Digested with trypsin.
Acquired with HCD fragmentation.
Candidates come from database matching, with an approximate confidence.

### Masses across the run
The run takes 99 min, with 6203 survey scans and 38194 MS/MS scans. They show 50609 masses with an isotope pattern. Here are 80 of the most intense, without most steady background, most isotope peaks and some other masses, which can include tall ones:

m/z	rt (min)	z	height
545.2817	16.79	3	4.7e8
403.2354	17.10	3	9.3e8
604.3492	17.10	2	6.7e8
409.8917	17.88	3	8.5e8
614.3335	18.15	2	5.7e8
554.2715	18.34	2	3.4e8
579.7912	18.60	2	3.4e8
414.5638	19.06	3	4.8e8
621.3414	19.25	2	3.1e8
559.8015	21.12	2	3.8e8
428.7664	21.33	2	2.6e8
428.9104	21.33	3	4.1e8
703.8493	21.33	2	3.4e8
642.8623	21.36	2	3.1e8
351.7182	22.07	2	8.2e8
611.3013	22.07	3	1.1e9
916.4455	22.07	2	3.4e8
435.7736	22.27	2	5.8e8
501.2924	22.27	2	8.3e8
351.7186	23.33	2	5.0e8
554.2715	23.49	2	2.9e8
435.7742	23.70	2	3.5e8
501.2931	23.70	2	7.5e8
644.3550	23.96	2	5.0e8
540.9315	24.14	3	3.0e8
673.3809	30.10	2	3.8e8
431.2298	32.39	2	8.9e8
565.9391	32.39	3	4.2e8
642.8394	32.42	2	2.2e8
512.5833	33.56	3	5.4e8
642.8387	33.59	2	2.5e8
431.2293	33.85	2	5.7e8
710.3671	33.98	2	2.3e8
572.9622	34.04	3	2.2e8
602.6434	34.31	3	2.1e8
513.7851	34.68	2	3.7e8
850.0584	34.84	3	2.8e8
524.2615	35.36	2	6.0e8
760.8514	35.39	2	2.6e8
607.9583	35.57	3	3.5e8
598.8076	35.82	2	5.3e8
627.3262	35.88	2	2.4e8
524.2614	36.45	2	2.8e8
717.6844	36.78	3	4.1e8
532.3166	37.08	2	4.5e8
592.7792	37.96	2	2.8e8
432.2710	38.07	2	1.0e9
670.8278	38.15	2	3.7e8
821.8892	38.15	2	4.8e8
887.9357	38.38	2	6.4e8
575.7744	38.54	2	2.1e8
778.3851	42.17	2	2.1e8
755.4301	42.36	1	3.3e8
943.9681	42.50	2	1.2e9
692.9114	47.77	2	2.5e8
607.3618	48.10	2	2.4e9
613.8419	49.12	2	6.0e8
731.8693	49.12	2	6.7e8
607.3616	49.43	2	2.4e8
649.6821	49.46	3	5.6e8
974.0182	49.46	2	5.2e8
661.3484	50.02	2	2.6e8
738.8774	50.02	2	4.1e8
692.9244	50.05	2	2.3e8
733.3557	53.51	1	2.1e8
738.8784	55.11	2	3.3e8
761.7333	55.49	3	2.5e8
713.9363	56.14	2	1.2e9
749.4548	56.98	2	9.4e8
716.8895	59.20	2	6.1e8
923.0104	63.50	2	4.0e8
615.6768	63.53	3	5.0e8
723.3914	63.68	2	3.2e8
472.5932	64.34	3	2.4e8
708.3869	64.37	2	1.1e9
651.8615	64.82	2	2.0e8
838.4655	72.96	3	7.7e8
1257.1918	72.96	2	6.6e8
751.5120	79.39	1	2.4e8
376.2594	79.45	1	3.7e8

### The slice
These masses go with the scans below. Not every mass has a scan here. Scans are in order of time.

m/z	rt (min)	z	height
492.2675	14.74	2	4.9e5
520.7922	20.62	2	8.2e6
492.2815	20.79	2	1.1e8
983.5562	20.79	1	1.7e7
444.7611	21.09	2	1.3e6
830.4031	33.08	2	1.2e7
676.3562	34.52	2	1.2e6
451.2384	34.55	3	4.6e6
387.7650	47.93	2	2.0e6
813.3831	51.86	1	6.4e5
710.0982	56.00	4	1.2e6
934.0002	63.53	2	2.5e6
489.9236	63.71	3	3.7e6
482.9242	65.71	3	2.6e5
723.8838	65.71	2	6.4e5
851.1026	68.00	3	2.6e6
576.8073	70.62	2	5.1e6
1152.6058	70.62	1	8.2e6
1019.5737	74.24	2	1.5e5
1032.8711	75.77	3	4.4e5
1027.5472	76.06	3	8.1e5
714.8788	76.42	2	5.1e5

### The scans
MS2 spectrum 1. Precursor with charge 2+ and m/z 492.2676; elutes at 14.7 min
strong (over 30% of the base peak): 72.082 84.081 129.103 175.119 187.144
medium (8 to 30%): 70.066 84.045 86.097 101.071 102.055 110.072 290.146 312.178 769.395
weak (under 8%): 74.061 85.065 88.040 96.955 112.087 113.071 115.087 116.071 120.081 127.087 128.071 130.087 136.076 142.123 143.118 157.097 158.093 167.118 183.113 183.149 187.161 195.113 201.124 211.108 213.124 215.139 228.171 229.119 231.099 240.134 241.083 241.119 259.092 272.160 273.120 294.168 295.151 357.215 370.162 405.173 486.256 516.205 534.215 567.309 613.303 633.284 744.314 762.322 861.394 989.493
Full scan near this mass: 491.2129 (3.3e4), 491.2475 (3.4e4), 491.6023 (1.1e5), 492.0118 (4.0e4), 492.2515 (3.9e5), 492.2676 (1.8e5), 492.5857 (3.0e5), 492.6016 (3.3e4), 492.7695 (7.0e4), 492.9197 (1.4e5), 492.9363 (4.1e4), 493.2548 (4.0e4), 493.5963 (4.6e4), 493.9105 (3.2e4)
Proposed sequence: TIGVSVDHR
Estimated confidence: near certain, 98%
Other possibilities: n/a
Ions assigned:
| m/z | ion |
|---|---|
| 72.082 | imm. V |
| 74.061 | a1 |
| 86.097 | imm. L/I |
| 88.040 | imm. D |
| 110.072 | imm. H |
| 112.087 | imm. R-NH3 |
| 158.093 | y1-NH3 |
| 175.119 | y1 |
| 187.144 | a2 |
| 215.139 | b2 |
| 272.160 | b3 |
| 294.168 | y2-H2O |
| 295.151 | y2-NH3 |
| 312.178 | y2 |
| 357.215 | int IGVS |
| 613.303 | y5 |
| 769.395 | y7 |
Apparently also in the isolation window: KEEVKVEVEDDR [z=3] - y2 290.146, y3 405.173, b4 486.256, y4 534.215, y5 633.284, y6 762.322, y7 861.394, y8 989.493

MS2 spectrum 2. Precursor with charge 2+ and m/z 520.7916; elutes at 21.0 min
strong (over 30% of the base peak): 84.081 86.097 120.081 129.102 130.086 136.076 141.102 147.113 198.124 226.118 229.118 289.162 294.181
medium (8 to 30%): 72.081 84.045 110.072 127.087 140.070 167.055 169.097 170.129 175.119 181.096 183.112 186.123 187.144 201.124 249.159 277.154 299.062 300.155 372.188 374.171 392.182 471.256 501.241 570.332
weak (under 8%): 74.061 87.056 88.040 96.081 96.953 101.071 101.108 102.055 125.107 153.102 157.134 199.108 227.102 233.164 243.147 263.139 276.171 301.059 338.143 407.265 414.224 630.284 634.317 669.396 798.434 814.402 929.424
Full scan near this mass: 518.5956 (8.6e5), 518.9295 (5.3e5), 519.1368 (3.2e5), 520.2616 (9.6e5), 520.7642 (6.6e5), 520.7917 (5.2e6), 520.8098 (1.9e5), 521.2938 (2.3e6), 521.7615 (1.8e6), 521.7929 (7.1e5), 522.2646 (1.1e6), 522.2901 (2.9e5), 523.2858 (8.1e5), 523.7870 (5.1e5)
Proposed sequence: (cam)-GKEVYLFK
Estimated confidence: toss-up, 45%
Other possibilities: GK(cam)EVYLFK [long shot, 30%]
Ions assigned (best match):
| m/z | ion |
|---|---|
| 72.081 | imm. V |
| 84.045 | imm. E-H2O |
| 84.081 | imm. K-NH3 |
| 86.097 | imm. L/I |
| 87.056 | a1 |
| 101.108 | imm. K |
| 102.055 | imm. E |
| 120.081 | imm. F |
| 129.102 | y1-H2O |
| 130.086 | y1-NH3 |
| 136.076 | imm. Y |
| 147.113 | y1 |
| 201.124 | int EV-CO |
| 226.118 | b2-NH3 |
| 229.118 | int EV |
| 243.147 | b2 |
| 263.139 | int VY |
| 276.171 | y2-H2O |
| 277.154 | y2-NH3 |
| 294.181 | y2 |
| 372.188 | b3 |
| 374.171 | int EVY-H2O |
| 392.182 | int EVY |
| 407.265 | y3 |
| 471.256 | b4 |
| 570.332 | y4 |
| 634.317 | b5 |
| 669.396 | y5 |
| 798.434 | y6 |

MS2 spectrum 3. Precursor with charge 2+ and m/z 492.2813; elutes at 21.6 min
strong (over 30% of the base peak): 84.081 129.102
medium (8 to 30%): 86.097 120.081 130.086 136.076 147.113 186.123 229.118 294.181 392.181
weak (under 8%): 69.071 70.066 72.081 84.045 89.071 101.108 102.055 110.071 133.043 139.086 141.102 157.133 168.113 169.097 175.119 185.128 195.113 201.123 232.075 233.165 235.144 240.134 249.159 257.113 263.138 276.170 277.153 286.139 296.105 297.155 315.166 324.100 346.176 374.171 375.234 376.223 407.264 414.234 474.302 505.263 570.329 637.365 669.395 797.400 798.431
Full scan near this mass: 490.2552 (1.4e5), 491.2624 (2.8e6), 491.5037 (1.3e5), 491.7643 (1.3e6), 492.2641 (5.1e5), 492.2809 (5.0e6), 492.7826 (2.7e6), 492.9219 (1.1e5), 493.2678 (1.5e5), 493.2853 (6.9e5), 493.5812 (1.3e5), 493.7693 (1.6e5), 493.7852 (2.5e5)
Proposed sequence: GKEVYLFK
Estimated confidence: near certain, 99%
Other possibilities: n/a
Ions assigned:
| m/z | ion |
|---|---|
| 72.081 | imm. V |
| 84.045 | imm. E-H2O |
| 84.081 | imm. K-NH3 |
| 86.097 | imm. L/I |
| 101.108 | imm. K |
| 102.055 | imm. E |
| 120.081 | imm. F |
| 129.102 | y1-H2O |
| 130.086 | y1-NH3 |
| 136.076 | imm. Y |
| 147.113 | y1 |
| 168.113 | b2-H2O |
| 169.097 | b2-NH3 |
| 186.123 | b2 |
| 201.123 | int EV-CO |
| 229.118 | int EV |
| 235.144 | int VY-CO |
| 263.138 | int VY |
| 276.170 | y2-H2O |
| 277.153 | y2-NH3 |
| 294.181 | y2 |
| 297.155 | b3-H2O |
| 315.166 | b3 |
| 374.171 | int EVY-H2O |
| 376.223 | int VYL |
| 392.181 | int EVY |
| 407.264 | y3 |
| 414.234 | b4 |
| 505.263 | int EVYL |
| 570.329 | y4 |
| 669.395 | y5 |
| 798.431 | y6 |
Apparently also in the isolation window: IAC(cam)YVTVR [z=2] - y1 175.119, b2 185.128, y3 375.234, y4 474.302, y5 637.365, y6 797.400

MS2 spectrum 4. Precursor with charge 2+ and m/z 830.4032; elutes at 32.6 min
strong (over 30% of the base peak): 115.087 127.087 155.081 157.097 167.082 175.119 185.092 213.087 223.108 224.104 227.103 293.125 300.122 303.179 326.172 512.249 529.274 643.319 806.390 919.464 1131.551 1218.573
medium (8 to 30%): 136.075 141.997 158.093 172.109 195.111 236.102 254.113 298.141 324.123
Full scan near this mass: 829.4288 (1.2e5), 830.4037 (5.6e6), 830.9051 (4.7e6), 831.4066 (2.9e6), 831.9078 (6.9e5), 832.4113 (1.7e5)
Proposed sequence: IGPSSSPDIYNPEAGR
Estimated confidence: very likely, 90%
Other possibilities: n/a
Ions assigned:
| m/z | ion |
|---|---|
| 127.087 | int GP-CO |
| 136.075 | imm. Y |
| 155.081 | int GP |
| 157.097 | int PS-CO |
| 158.093 | y1-NH3 |
| 167.082 | int PS-H2O |
| 175.119 | y1 |
| 185.092 | int PS |
| 213.087 | int PD |
| 227.103 | int PE |
| 298.141 | int PEA |
| 300.122 | int SPD |
| 303.179 | y3 |
| 326.172 | int PDI |
| 512.249 | y5-NH3 |
| 529.274 | y5 |
| 643.319 | y6 |
| 806.390 | y7 |
| 919.464 | y8 |
| 1131.551 | b11 |
| 1218.573 | y11 |

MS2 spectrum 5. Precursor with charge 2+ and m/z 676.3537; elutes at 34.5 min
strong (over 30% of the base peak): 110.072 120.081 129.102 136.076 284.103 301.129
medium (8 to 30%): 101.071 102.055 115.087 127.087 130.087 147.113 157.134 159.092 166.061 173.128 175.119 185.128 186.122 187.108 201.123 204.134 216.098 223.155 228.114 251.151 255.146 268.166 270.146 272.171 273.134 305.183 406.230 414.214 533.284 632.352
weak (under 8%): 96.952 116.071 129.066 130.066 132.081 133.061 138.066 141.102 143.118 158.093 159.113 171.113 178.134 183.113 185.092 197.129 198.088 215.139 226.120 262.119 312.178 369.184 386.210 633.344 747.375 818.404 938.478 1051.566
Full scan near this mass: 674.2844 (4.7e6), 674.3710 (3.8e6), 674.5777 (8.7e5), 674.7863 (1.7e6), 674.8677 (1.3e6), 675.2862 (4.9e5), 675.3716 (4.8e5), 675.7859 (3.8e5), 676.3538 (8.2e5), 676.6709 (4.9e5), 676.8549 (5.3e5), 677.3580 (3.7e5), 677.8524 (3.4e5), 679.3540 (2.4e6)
Proposed sequence: YHLGLTNFTTGK
Estimated confidence: near certain, 99%
Other possibilities: n/a
Ions assigned:
| m/z | ion |
|---|---|
| 110.072 | imm. H |
| 120.081 | imm. F |
| 129.102 | y1-H2O |
| 130.087 | y1-NH3 |
| 136.076 | imm. Y |
| 143.118 | int LG-CO |
| 147.113 | y1 |
| 171.113 | int LG |
| 186.122 | y2-H2O |
| 187.108 | y2-NH3 |
| 197.129 | int LT-H2O |
| 198.088 | int TN-H2O |
| 204.134 | y2 |
| 215.139 | int LT |
| 216.098 | int TN |
| 223.155 | int HL-CO |
| 251.151 | int HL |
| 262.119 | int NF |
| 273.134 | a2 |
| 301.129 | b2 |
| 305.183 | y3 |
| 406.230 | y4 |
| 414.214 | b3 |

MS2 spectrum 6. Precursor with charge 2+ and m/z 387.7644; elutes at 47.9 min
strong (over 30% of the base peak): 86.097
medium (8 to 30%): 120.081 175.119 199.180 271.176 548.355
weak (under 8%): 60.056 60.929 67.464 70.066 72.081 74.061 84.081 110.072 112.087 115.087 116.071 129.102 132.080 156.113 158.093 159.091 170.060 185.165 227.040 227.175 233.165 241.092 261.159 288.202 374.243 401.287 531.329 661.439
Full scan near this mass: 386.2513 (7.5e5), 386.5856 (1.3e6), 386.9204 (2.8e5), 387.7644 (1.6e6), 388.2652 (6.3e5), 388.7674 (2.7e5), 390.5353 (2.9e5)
Proposed sequence: unknown

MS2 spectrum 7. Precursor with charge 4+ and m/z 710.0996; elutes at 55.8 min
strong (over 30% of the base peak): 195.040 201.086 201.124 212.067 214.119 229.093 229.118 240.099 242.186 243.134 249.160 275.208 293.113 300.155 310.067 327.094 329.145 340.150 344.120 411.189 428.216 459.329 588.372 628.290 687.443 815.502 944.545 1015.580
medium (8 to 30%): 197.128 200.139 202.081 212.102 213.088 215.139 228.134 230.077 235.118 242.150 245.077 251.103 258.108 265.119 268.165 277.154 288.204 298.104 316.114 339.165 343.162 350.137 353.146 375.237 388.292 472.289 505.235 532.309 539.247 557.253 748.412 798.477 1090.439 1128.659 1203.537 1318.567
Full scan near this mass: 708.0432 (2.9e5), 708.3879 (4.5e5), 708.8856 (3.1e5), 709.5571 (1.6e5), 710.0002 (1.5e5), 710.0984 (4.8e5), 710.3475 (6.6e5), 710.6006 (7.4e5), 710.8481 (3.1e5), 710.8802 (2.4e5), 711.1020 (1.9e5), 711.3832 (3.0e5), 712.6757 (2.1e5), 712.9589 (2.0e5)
Proposed sequence: NNDLEM(ox)THFIEGEYLAEQVEAIKK
Estimated confidence: very likely, 90%
Other possibilities: n/a
Ions assigned:
| m/z | ion |
|---|---|
| 212.067 | b2-NH3 |
| 229.093 | b2 |
| 275.208 | y2 |
| 298.104 | int EGE-H2O |
| 300.155 | int IEG |
| 316.114 | int EGE |
| 327.094 | b3-NH3 |
| 329.145 | int AEQ |
| 343.162 | int NDL |
| 344.120 | b3 |
| 350.137 | int GEY |
| 388.292 | y3 |
| 428.216 | int AEQV |
| 459.329 | y4 |
| 588.372 | y5 |
| 687.443 | y6 |
| 798.477 | y7-NH3 |
| 815.502 | y7 |
| 944.545 | y8 |
| 1015.580 | y9 |
| 1128.659 | y10 |

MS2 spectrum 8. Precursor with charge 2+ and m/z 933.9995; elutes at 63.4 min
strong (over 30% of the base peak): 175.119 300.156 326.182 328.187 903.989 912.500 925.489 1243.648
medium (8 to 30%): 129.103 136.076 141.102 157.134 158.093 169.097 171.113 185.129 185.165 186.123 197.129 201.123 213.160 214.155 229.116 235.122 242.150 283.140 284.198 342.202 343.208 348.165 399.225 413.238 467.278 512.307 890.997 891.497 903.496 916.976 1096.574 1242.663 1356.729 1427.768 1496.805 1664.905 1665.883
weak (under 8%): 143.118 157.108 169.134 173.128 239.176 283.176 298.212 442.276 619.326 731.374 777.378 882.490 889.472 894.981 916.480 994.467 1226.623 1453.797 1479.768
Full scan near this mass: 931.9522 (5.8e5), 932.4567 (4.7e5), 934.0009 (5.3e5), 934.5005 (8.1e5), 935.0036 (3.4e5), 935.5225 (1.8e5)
Proposed sequence: unidentified

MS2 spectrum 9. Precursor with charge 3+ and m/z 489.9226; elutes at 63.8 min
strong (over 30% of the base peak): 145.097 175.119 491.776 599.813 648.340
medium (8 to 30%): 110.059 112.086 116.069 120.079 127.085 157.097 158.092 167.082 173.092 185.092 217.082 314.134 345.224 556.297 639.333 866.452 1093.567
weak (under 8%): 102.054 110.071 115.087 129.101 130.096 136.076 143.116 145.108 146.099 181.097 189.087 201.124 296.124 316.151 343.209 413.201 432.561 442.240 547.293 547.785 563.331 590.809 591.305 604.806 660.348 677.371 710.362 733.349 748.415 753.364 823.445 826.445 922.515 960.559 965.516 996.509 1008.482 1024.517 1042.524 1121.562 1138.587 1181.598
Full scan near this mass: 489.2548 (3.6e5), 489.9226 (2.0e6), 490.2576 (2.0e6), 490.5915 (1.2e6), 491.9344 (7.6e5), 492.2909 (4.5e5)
Proposed sequence: ATPSEVLANAFGLR with a sodium ion in place of a proton (+21.982 Da); the site is not settled
Estimated confidence: very likely, 90%
Other possibilities: n/a
Ions assigned:
| m/z | ion |
|---|---|
| 112.086 | imm. R-NH3 |
| 120.079 | imm. F |
| 145.097 | a2 |
| 146.099 | a2 iso1 |
| 157.097 | int PS-CO |
| 158.092 | y1-NH3 |
| 167.082 | int PS-H2O |
| 173.092 | b2 |
| 175.119 | y1 |
| 185.092 | int PS |
| 345.224 | y3 |
| 432.561 | y12^3+ |
| 547.293 | y10-H2O^2+ |
| 547.785 | y10-NH3^2+ |
| 556.297 | y10^2+ |
| 563.331 | y5 |
| 590.809 | y11-H2O^2+ |
| 591.305 | y11-NH3^2+ |
| 599.813 | y11^2+ |
| 639.333 | y12-H2O^2+ |
| 648.340 | y12^2+ |
| 660.348 | y6-NH3 |
| 677.371 | y6 |
| 748.415 | y7 |
| 960.559 | y9 |
| 1093.567 | y10-H2O |
| 1181.598 | y11-NH3 |

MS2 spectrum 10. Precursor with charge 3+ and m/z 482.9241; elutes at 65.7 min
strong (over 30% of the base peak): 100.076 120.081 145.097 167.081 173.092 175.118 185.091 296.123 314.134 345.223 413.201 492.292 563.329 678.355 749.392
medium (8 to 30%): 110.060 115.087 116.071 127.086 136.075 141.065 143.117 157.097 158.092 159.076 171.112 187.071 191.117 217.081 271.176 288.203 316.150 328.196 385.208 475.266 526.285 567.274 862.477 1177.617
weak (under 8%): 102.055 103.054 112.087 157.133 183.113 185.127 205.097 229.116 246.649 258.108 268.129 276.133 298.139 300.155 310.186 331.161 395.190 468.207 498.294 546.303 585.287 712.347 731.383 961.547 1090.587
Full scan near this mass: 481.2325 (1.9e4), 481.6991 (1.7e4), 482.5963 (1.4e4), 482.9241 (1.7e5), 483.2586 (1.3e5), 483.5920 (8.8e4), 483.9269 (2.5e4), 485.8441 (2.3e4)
Compared with scan 9, the neutral mass is about 21.00 Da lighter. Shared peaks include that scan's b2, y1, y3 and y5.
Proposed sequence: ATPSEVLAN(deam)AFGLR
Estimated confidence: near certain, 99%
Other possibilities: n/a
Ions assigned:
| m/z | ion |
|---|---|
| 102.055 | imm. E |
| 112.087 | imm. R-NH3 |
| 120.081 | imm. F |
| 143.117 | int GL-CO |
| 145.097 | a2 |
| 157.097 | int PS-CO |
| 157.133 | int LA-CO |
| 158.092 | y1-NH3 |
| 159.076 | int AN(deam)-CO |
| 167.081 | int PS-H2O |
| 171.112 | int GL |
| 173.092 | b2 |
| 175.118 | y1 |
| 185.091 | int PS |
| 185.127 | int LA |
| 187.071 | int AN(deam) |
| 205.097 | int FG |
| 217.081 | int SE |
| 229.116 | int EV |
| 246.649 | y4^2+ |
| 258.108 | int AN(deam)A |
| 271.176 | y2-NH3 |
| 276.133 | int AFG |
| 288.203 | y2 |
| 296.123 | int PSE-H2O |
| 298.139 | int SEV-H2O |
| 300.155 | int LAN(deam) |
| 314.134 | int PSE |
| 316.150 | int SEV |
| 328.196 | y3-NH3 |
| 345.223 | y3 |
| 413.201 | int PSEV |
| 468.207 | b5-H2O |
| 475.266 | y4-NH3 |
| 492.292 | y4 |
| 526.285 | int PSEVL |
| 546.303 | y5-NH3 |
| 563.329 | y5 |
| 567.274 | b6-H2O |
| 585.287 | b6 |
| 678.355 | y6 |
| 749.392 | y7 |
| 862.477 | y8 |
| 961.547 | y9 |
| 1090.587 | y10 |
| 1177.617 | y11 |

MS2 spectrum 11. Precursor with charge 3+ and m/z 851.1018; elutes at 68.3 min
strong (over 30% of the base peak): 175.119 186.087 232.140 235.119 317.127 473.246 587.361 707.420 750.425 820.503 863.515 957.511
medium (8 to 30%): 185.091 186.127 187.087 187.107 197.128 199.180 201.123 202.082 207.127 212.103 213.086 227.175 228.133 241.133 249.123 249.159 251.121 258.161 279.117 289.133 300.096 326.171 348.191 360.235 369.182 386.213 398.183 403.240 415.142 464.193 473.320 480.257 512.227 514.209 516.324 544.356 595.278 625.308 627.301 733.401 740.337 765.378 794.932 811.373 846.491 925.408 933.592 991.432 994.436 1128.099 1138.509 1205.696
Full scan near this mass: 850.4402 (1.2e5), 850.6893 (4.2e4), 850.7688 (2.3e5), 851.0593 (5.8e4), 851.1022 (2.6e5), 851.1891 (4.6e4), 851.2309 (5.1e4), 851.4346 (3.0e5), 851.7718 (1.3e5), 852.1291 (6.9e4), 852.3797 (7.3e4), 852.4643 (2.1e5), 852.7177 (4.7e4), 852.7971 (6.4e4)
Proposed sequence: NAMFVP(ox)HYNLNANSVLYALK(carb)GR
Estimated confidence: long shot, 25%
Other possibilities: NAMFVPH(ox)YNLNANSVLYALK(carb)GR [long shot, 15%]
Ions assigned (best match):
| m/z | ion |
|---|---|
| 175.119 | y1 |
| 186.087 | b2 |
| 232.140 | y2 |
| 289.133 | a3 |
| 317.127 | b3 |
| 348.191 | int LYA |
| 386.213 | y3-NH3 |
| 398.183 | b7-H2O^2+ |
| 403.240 | y3 |
| 464.193 | b4 |
| 516.324 | y4 |
| 587.361 | y5 |
| 733.401 | y6-NH3 |
| 750.425 | y6 |
| 863.515 | y7 |

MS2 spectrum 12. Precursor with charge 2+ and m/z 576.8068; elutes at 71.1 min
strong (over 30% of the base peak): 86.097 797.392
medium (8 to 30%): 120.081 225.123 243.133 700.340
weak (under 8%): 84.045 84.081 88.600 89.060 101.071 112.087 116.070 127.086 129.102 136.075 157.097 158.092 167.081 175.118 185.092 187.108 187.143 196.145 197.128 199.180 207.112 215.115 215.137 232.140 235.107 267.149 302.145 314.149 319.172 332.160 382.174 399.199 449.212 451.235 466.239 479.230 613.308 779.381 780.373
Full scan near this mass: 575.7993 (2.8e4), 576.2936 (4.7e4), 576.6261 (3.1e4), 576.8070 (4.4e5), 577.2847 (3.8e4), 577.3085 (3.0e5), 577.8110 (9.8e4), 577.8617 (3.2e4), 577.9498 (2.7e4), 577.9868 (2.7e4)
Proposed sequence: (ac)-SLIPSFFSGR
Estimated confidence: near certain, 99%
Other possibilities: n/a
Ions assigned:
| m/z | ion |
|---|---|
| 86.097 | imm. L/I |
| 112.087 | imm. R-NH3 |
| 120.081 | imm. F |
| 157.097 | int PS-CO |
| 158.092 | y1-NH3 |
| 167.081 | int PS-H2O |
| 175.118 | y1 |
| 185.092 | int PS |
| 207.112 | int SF-CO |
| 215.115 | y2-NH3 |
| 215.137 | a2 |
| 225.123 | b2-H2O |
| 232.140 | y2 |
| 235.107 | int SF |
| 243.133 | b2 |
| 302.145 | y3-NH3 |
| 314.149 | int PSF-H2O |
| 319.172 | y3 |
| 332.160 | int PSF |
| 382.174 | int SFF |
| 399.199 | y7^2+ |
| 449.212 | y4-NH3 |
| 466.239 | y4 |
| 479.230 | int PSFF |
| 613.308 | y5 |
| 700.340 | y6 |
| 779.381 | y7-H2O |
| 780.373 | y7-NH3 |
| 797.392 | y7 |

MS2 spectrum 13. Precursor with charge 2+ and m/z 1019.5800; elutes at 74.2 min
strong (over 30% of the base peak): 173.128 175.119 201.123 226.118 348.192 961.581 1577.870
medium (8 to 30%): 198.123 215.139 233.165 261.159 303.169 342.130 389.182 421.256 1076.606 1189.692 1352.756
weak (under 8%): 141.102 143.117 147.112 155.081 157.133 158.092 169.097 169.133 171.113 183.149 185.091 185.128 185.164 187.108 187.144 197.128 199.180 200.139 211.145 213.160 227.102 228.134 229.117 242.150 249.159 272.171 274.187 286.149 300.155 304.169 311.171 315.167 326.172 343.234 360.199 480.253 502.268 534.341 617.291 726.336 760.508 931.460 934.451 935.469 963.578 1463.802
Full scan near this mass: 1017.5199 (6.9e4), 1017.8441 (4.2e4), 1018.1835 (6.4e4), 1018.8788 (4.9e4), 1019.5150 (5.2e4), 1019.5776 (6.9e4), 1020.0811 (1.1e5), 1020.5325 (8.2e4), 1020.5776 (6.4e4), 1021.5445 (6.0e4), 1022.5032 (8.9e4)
Proposed sequence: SLFIPQYLDSNLIIFVR
Estimated confidence: very likely, 90%
Other possibilities: n/a
Ions assigned:
| m/z | ion |
|---|---|
| 158.092 | y1-NH3 |
| 173.128 | a2 |
| 175.119 | y1 |
| 183.149 | int IP-CO |
| 198.123 | int PQ-CO |
| 200.139 | int NL-CO |
| 201.123 | b2 |
| 211.145 | int IP |
| 226.118 | int PQ |
| 228.134 | int NL |
| 229.117 | int LD |
| 233.165 | int LF-CO |
| 261.159 | int LF |
| 274.187 | y2 |
| 315.167 | int SNL |
| 348.192 | b3 |
| 389.182 | int PQY |
| 421.256 | y3 |
| 502.268 | int IPQY |
| 534.341 | y4 |
| 617.291 | int PQYLD |
| 760.508 | y6 |
| 961.581 | y8 |
| 1076.606 | y9 |
| 1189.692 | y10 |
| 1352.756 | y11 |
| 1577.870 | y13 |

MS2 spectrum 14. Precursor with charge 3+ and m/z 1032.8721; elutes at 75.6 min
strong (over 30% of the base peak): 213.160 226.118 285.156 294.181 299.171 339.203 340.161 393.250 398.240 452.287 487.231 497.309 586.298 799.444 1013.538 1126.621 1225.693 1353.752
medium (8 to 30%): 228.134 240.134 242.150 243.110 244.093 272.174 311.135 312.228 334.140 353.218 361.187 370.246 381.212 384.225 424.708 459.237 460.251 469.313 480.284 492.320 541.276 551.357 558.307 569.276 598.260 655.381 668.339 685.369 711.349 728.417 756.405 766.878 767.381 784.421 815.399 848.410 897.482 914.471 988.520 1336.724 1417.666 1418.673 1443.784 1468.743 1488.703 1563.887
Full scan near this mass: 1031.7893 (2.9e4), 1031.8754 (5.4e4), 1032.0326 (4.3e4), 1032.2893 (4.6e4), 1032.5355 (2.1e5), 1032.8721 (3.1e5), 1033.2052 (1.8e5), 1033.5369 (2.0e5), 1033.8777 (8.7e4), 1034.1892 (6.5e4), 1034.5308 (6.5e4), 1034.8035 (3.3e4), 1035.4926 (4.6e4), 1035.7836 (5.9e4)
Proposed sequence: HAM(ox)EIIHLLTDQNPIQVIVDAVVNSGPR isolated at M+1
Estimated confidence: toss-up, 40%
Other possibilities: HAM(ox)EIIHLLTDQN(deam)PIQVIVDAVVNSGPR [toss-up, 40%]; HAM(ox)EIIHLLTDQ(deam)NPIQVIVDAVVNSGPR [long shot, 5%]
Ions assigned (best match):
| m/z | ion |
|---|---|
| 272.174 | y2 |
| 312.228 | int VIV |
| 339.203 | int PIQ |
| 340.161 | int QNP |
| 384.225 | int AVVN |
| 424.708 | b7^2+ |
| 551.357 | int PIQVI |
| 598.260 | b5 |
| 711.349 | b6 |
| 766.878 | b13^2+ |
| 767.381 | b13^2+ iso1 |
| 799.444 | y8 |
| 815.399 | b14^2+ |
| 848.410 | b7 |
| 914.471 | y9 |
| 1013.538 | y10 |
| 1126.621 | y11 |
| 1225.693 | y12 |
| 1336.724 | y13-NH3 |
| 1353.752 | y13 |
| 1563.887 | y15 |

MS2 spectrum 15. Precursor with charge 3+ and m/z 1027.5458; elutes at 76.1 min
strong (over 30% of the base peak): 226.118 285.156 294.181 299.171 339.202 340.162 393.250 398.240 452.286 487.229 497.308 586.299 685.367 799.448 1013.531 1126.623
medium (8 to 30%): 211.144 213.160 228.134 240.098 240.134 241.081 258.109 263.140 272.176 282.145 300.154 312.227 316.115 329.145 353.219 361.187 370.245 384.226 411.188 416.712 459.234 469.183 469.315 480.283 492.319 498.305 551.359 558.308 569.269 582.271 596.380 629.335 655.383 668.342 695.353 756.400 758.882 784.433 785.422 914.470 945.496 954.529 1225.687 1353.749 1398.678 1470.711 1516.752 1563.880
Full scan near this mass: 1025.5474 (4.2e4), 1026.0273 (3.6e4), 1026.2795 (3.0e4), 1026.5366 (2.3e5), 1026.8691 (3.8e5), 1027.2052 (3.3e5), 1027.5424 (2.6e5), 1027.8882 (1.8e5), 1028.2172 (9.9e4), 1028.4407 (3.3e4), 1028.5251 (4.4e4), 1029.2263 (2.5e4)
Proposed sequence: HAMEIIHLLTDQNPIQVIVDAVVNSGPR isolated at M+1
Estimated confidence: very likely, 85%
Other possibilities: n/a
Ions assigned:
| m/z | ion |
|---|---|
| 272.176 | y2 |
| 312.227 | int VIV |
| 339.202 | int PIQ |
| 340.162 | int QNP |
| 384.226 | int AVVN |
| 416.712 | b7^2+ |
| 469.183 | b4 |
| 582.271 | b5 |
| 629.335 | y6 |
| 695.353 | b6 |
| 758.882 | b13^2+ |
| 799.448 | y8 |
| 914.470 | y9 |
| 945.496 | b8 |
| 1013.531 | y10 |
| 1126.623 | y11 |
| 1225.687 | y12 |
| 1353.749 | y13 |
| 1516.752 | b13 |
| 1563.880 | y15 |

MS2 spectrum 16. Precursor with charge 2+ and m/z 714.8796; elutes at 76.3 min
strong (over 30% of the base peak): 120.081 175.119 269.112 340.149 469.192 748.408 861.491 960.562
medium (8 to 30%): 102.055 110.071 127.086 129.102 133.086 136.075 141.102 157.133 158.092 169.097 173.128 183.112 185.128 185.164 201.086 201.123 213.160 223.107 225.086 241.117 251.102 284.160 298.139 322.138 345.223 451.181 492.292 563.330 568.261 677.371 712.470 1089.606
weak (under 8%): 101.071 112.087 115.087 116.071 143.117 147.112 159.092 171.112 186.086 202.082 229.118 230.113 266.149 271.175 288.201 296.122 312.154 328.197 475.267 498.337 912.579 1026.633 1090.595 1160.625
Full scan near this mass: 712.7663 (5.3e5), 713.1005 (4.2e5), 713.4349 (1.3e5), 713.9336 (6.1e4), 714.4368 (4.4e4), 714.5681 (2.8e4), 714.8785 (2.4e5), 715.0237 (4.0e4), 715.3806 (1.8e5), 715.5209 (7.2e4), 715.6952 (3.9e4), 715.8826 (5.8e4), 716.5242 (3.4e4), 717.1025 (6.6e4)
Proposed sequence: unknown

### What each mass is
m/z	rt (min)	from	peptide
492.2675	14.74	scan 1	TIGVSVDHR
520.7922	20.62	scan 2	(cam)-GKEVYLFK (only a guess)
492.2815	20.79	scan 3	GKEVYLFK
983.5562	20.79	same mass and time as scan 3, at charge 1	GKEVYLFK
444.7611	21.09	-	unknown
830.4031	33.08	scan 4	IGPSSSPDIYNPEAGR
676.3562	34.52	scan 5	YHLGLTNFTTGK
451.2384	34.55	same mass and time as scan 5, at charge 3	YHLGLTNFTTGK
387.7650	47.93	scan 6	unknown
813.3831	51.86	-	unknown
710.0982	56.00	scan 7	NNDLEM(ox)THFIEGEYLAEQVEAIKK
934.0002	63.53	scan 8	unknown
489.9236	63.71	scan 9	ATPSEVLANAFGLR and a sodium ion in place of a proton (+21.982 Da), position not fixed by the fragments
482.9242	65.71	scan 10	ATPSEVLAN(deam)AFGLR
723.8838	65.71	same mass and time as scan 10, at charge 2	ATPSEVLAN(deam)AFGLR
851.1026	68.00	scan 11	NAMFVP(ox)HYNLNANSVLYALK(carb)GR (only a guess)
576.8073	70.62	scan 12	(ac)-SLIPSFFSGR
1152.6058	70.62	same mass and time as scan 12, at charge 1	(ac)-SLIPSFFSGR
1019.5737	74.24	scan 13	SLFIPQYLDSNLIIFVR
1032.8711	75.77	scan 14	HAM(ox)EIIHLLTDQNPIQVIVDAVVNSGPR isolated at M+1 (uncertain)
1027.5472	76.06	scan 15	HAMEIIHLLTDQNPIQVIVDAVVNSGPR isolated at M+1
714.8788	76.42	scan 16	unknown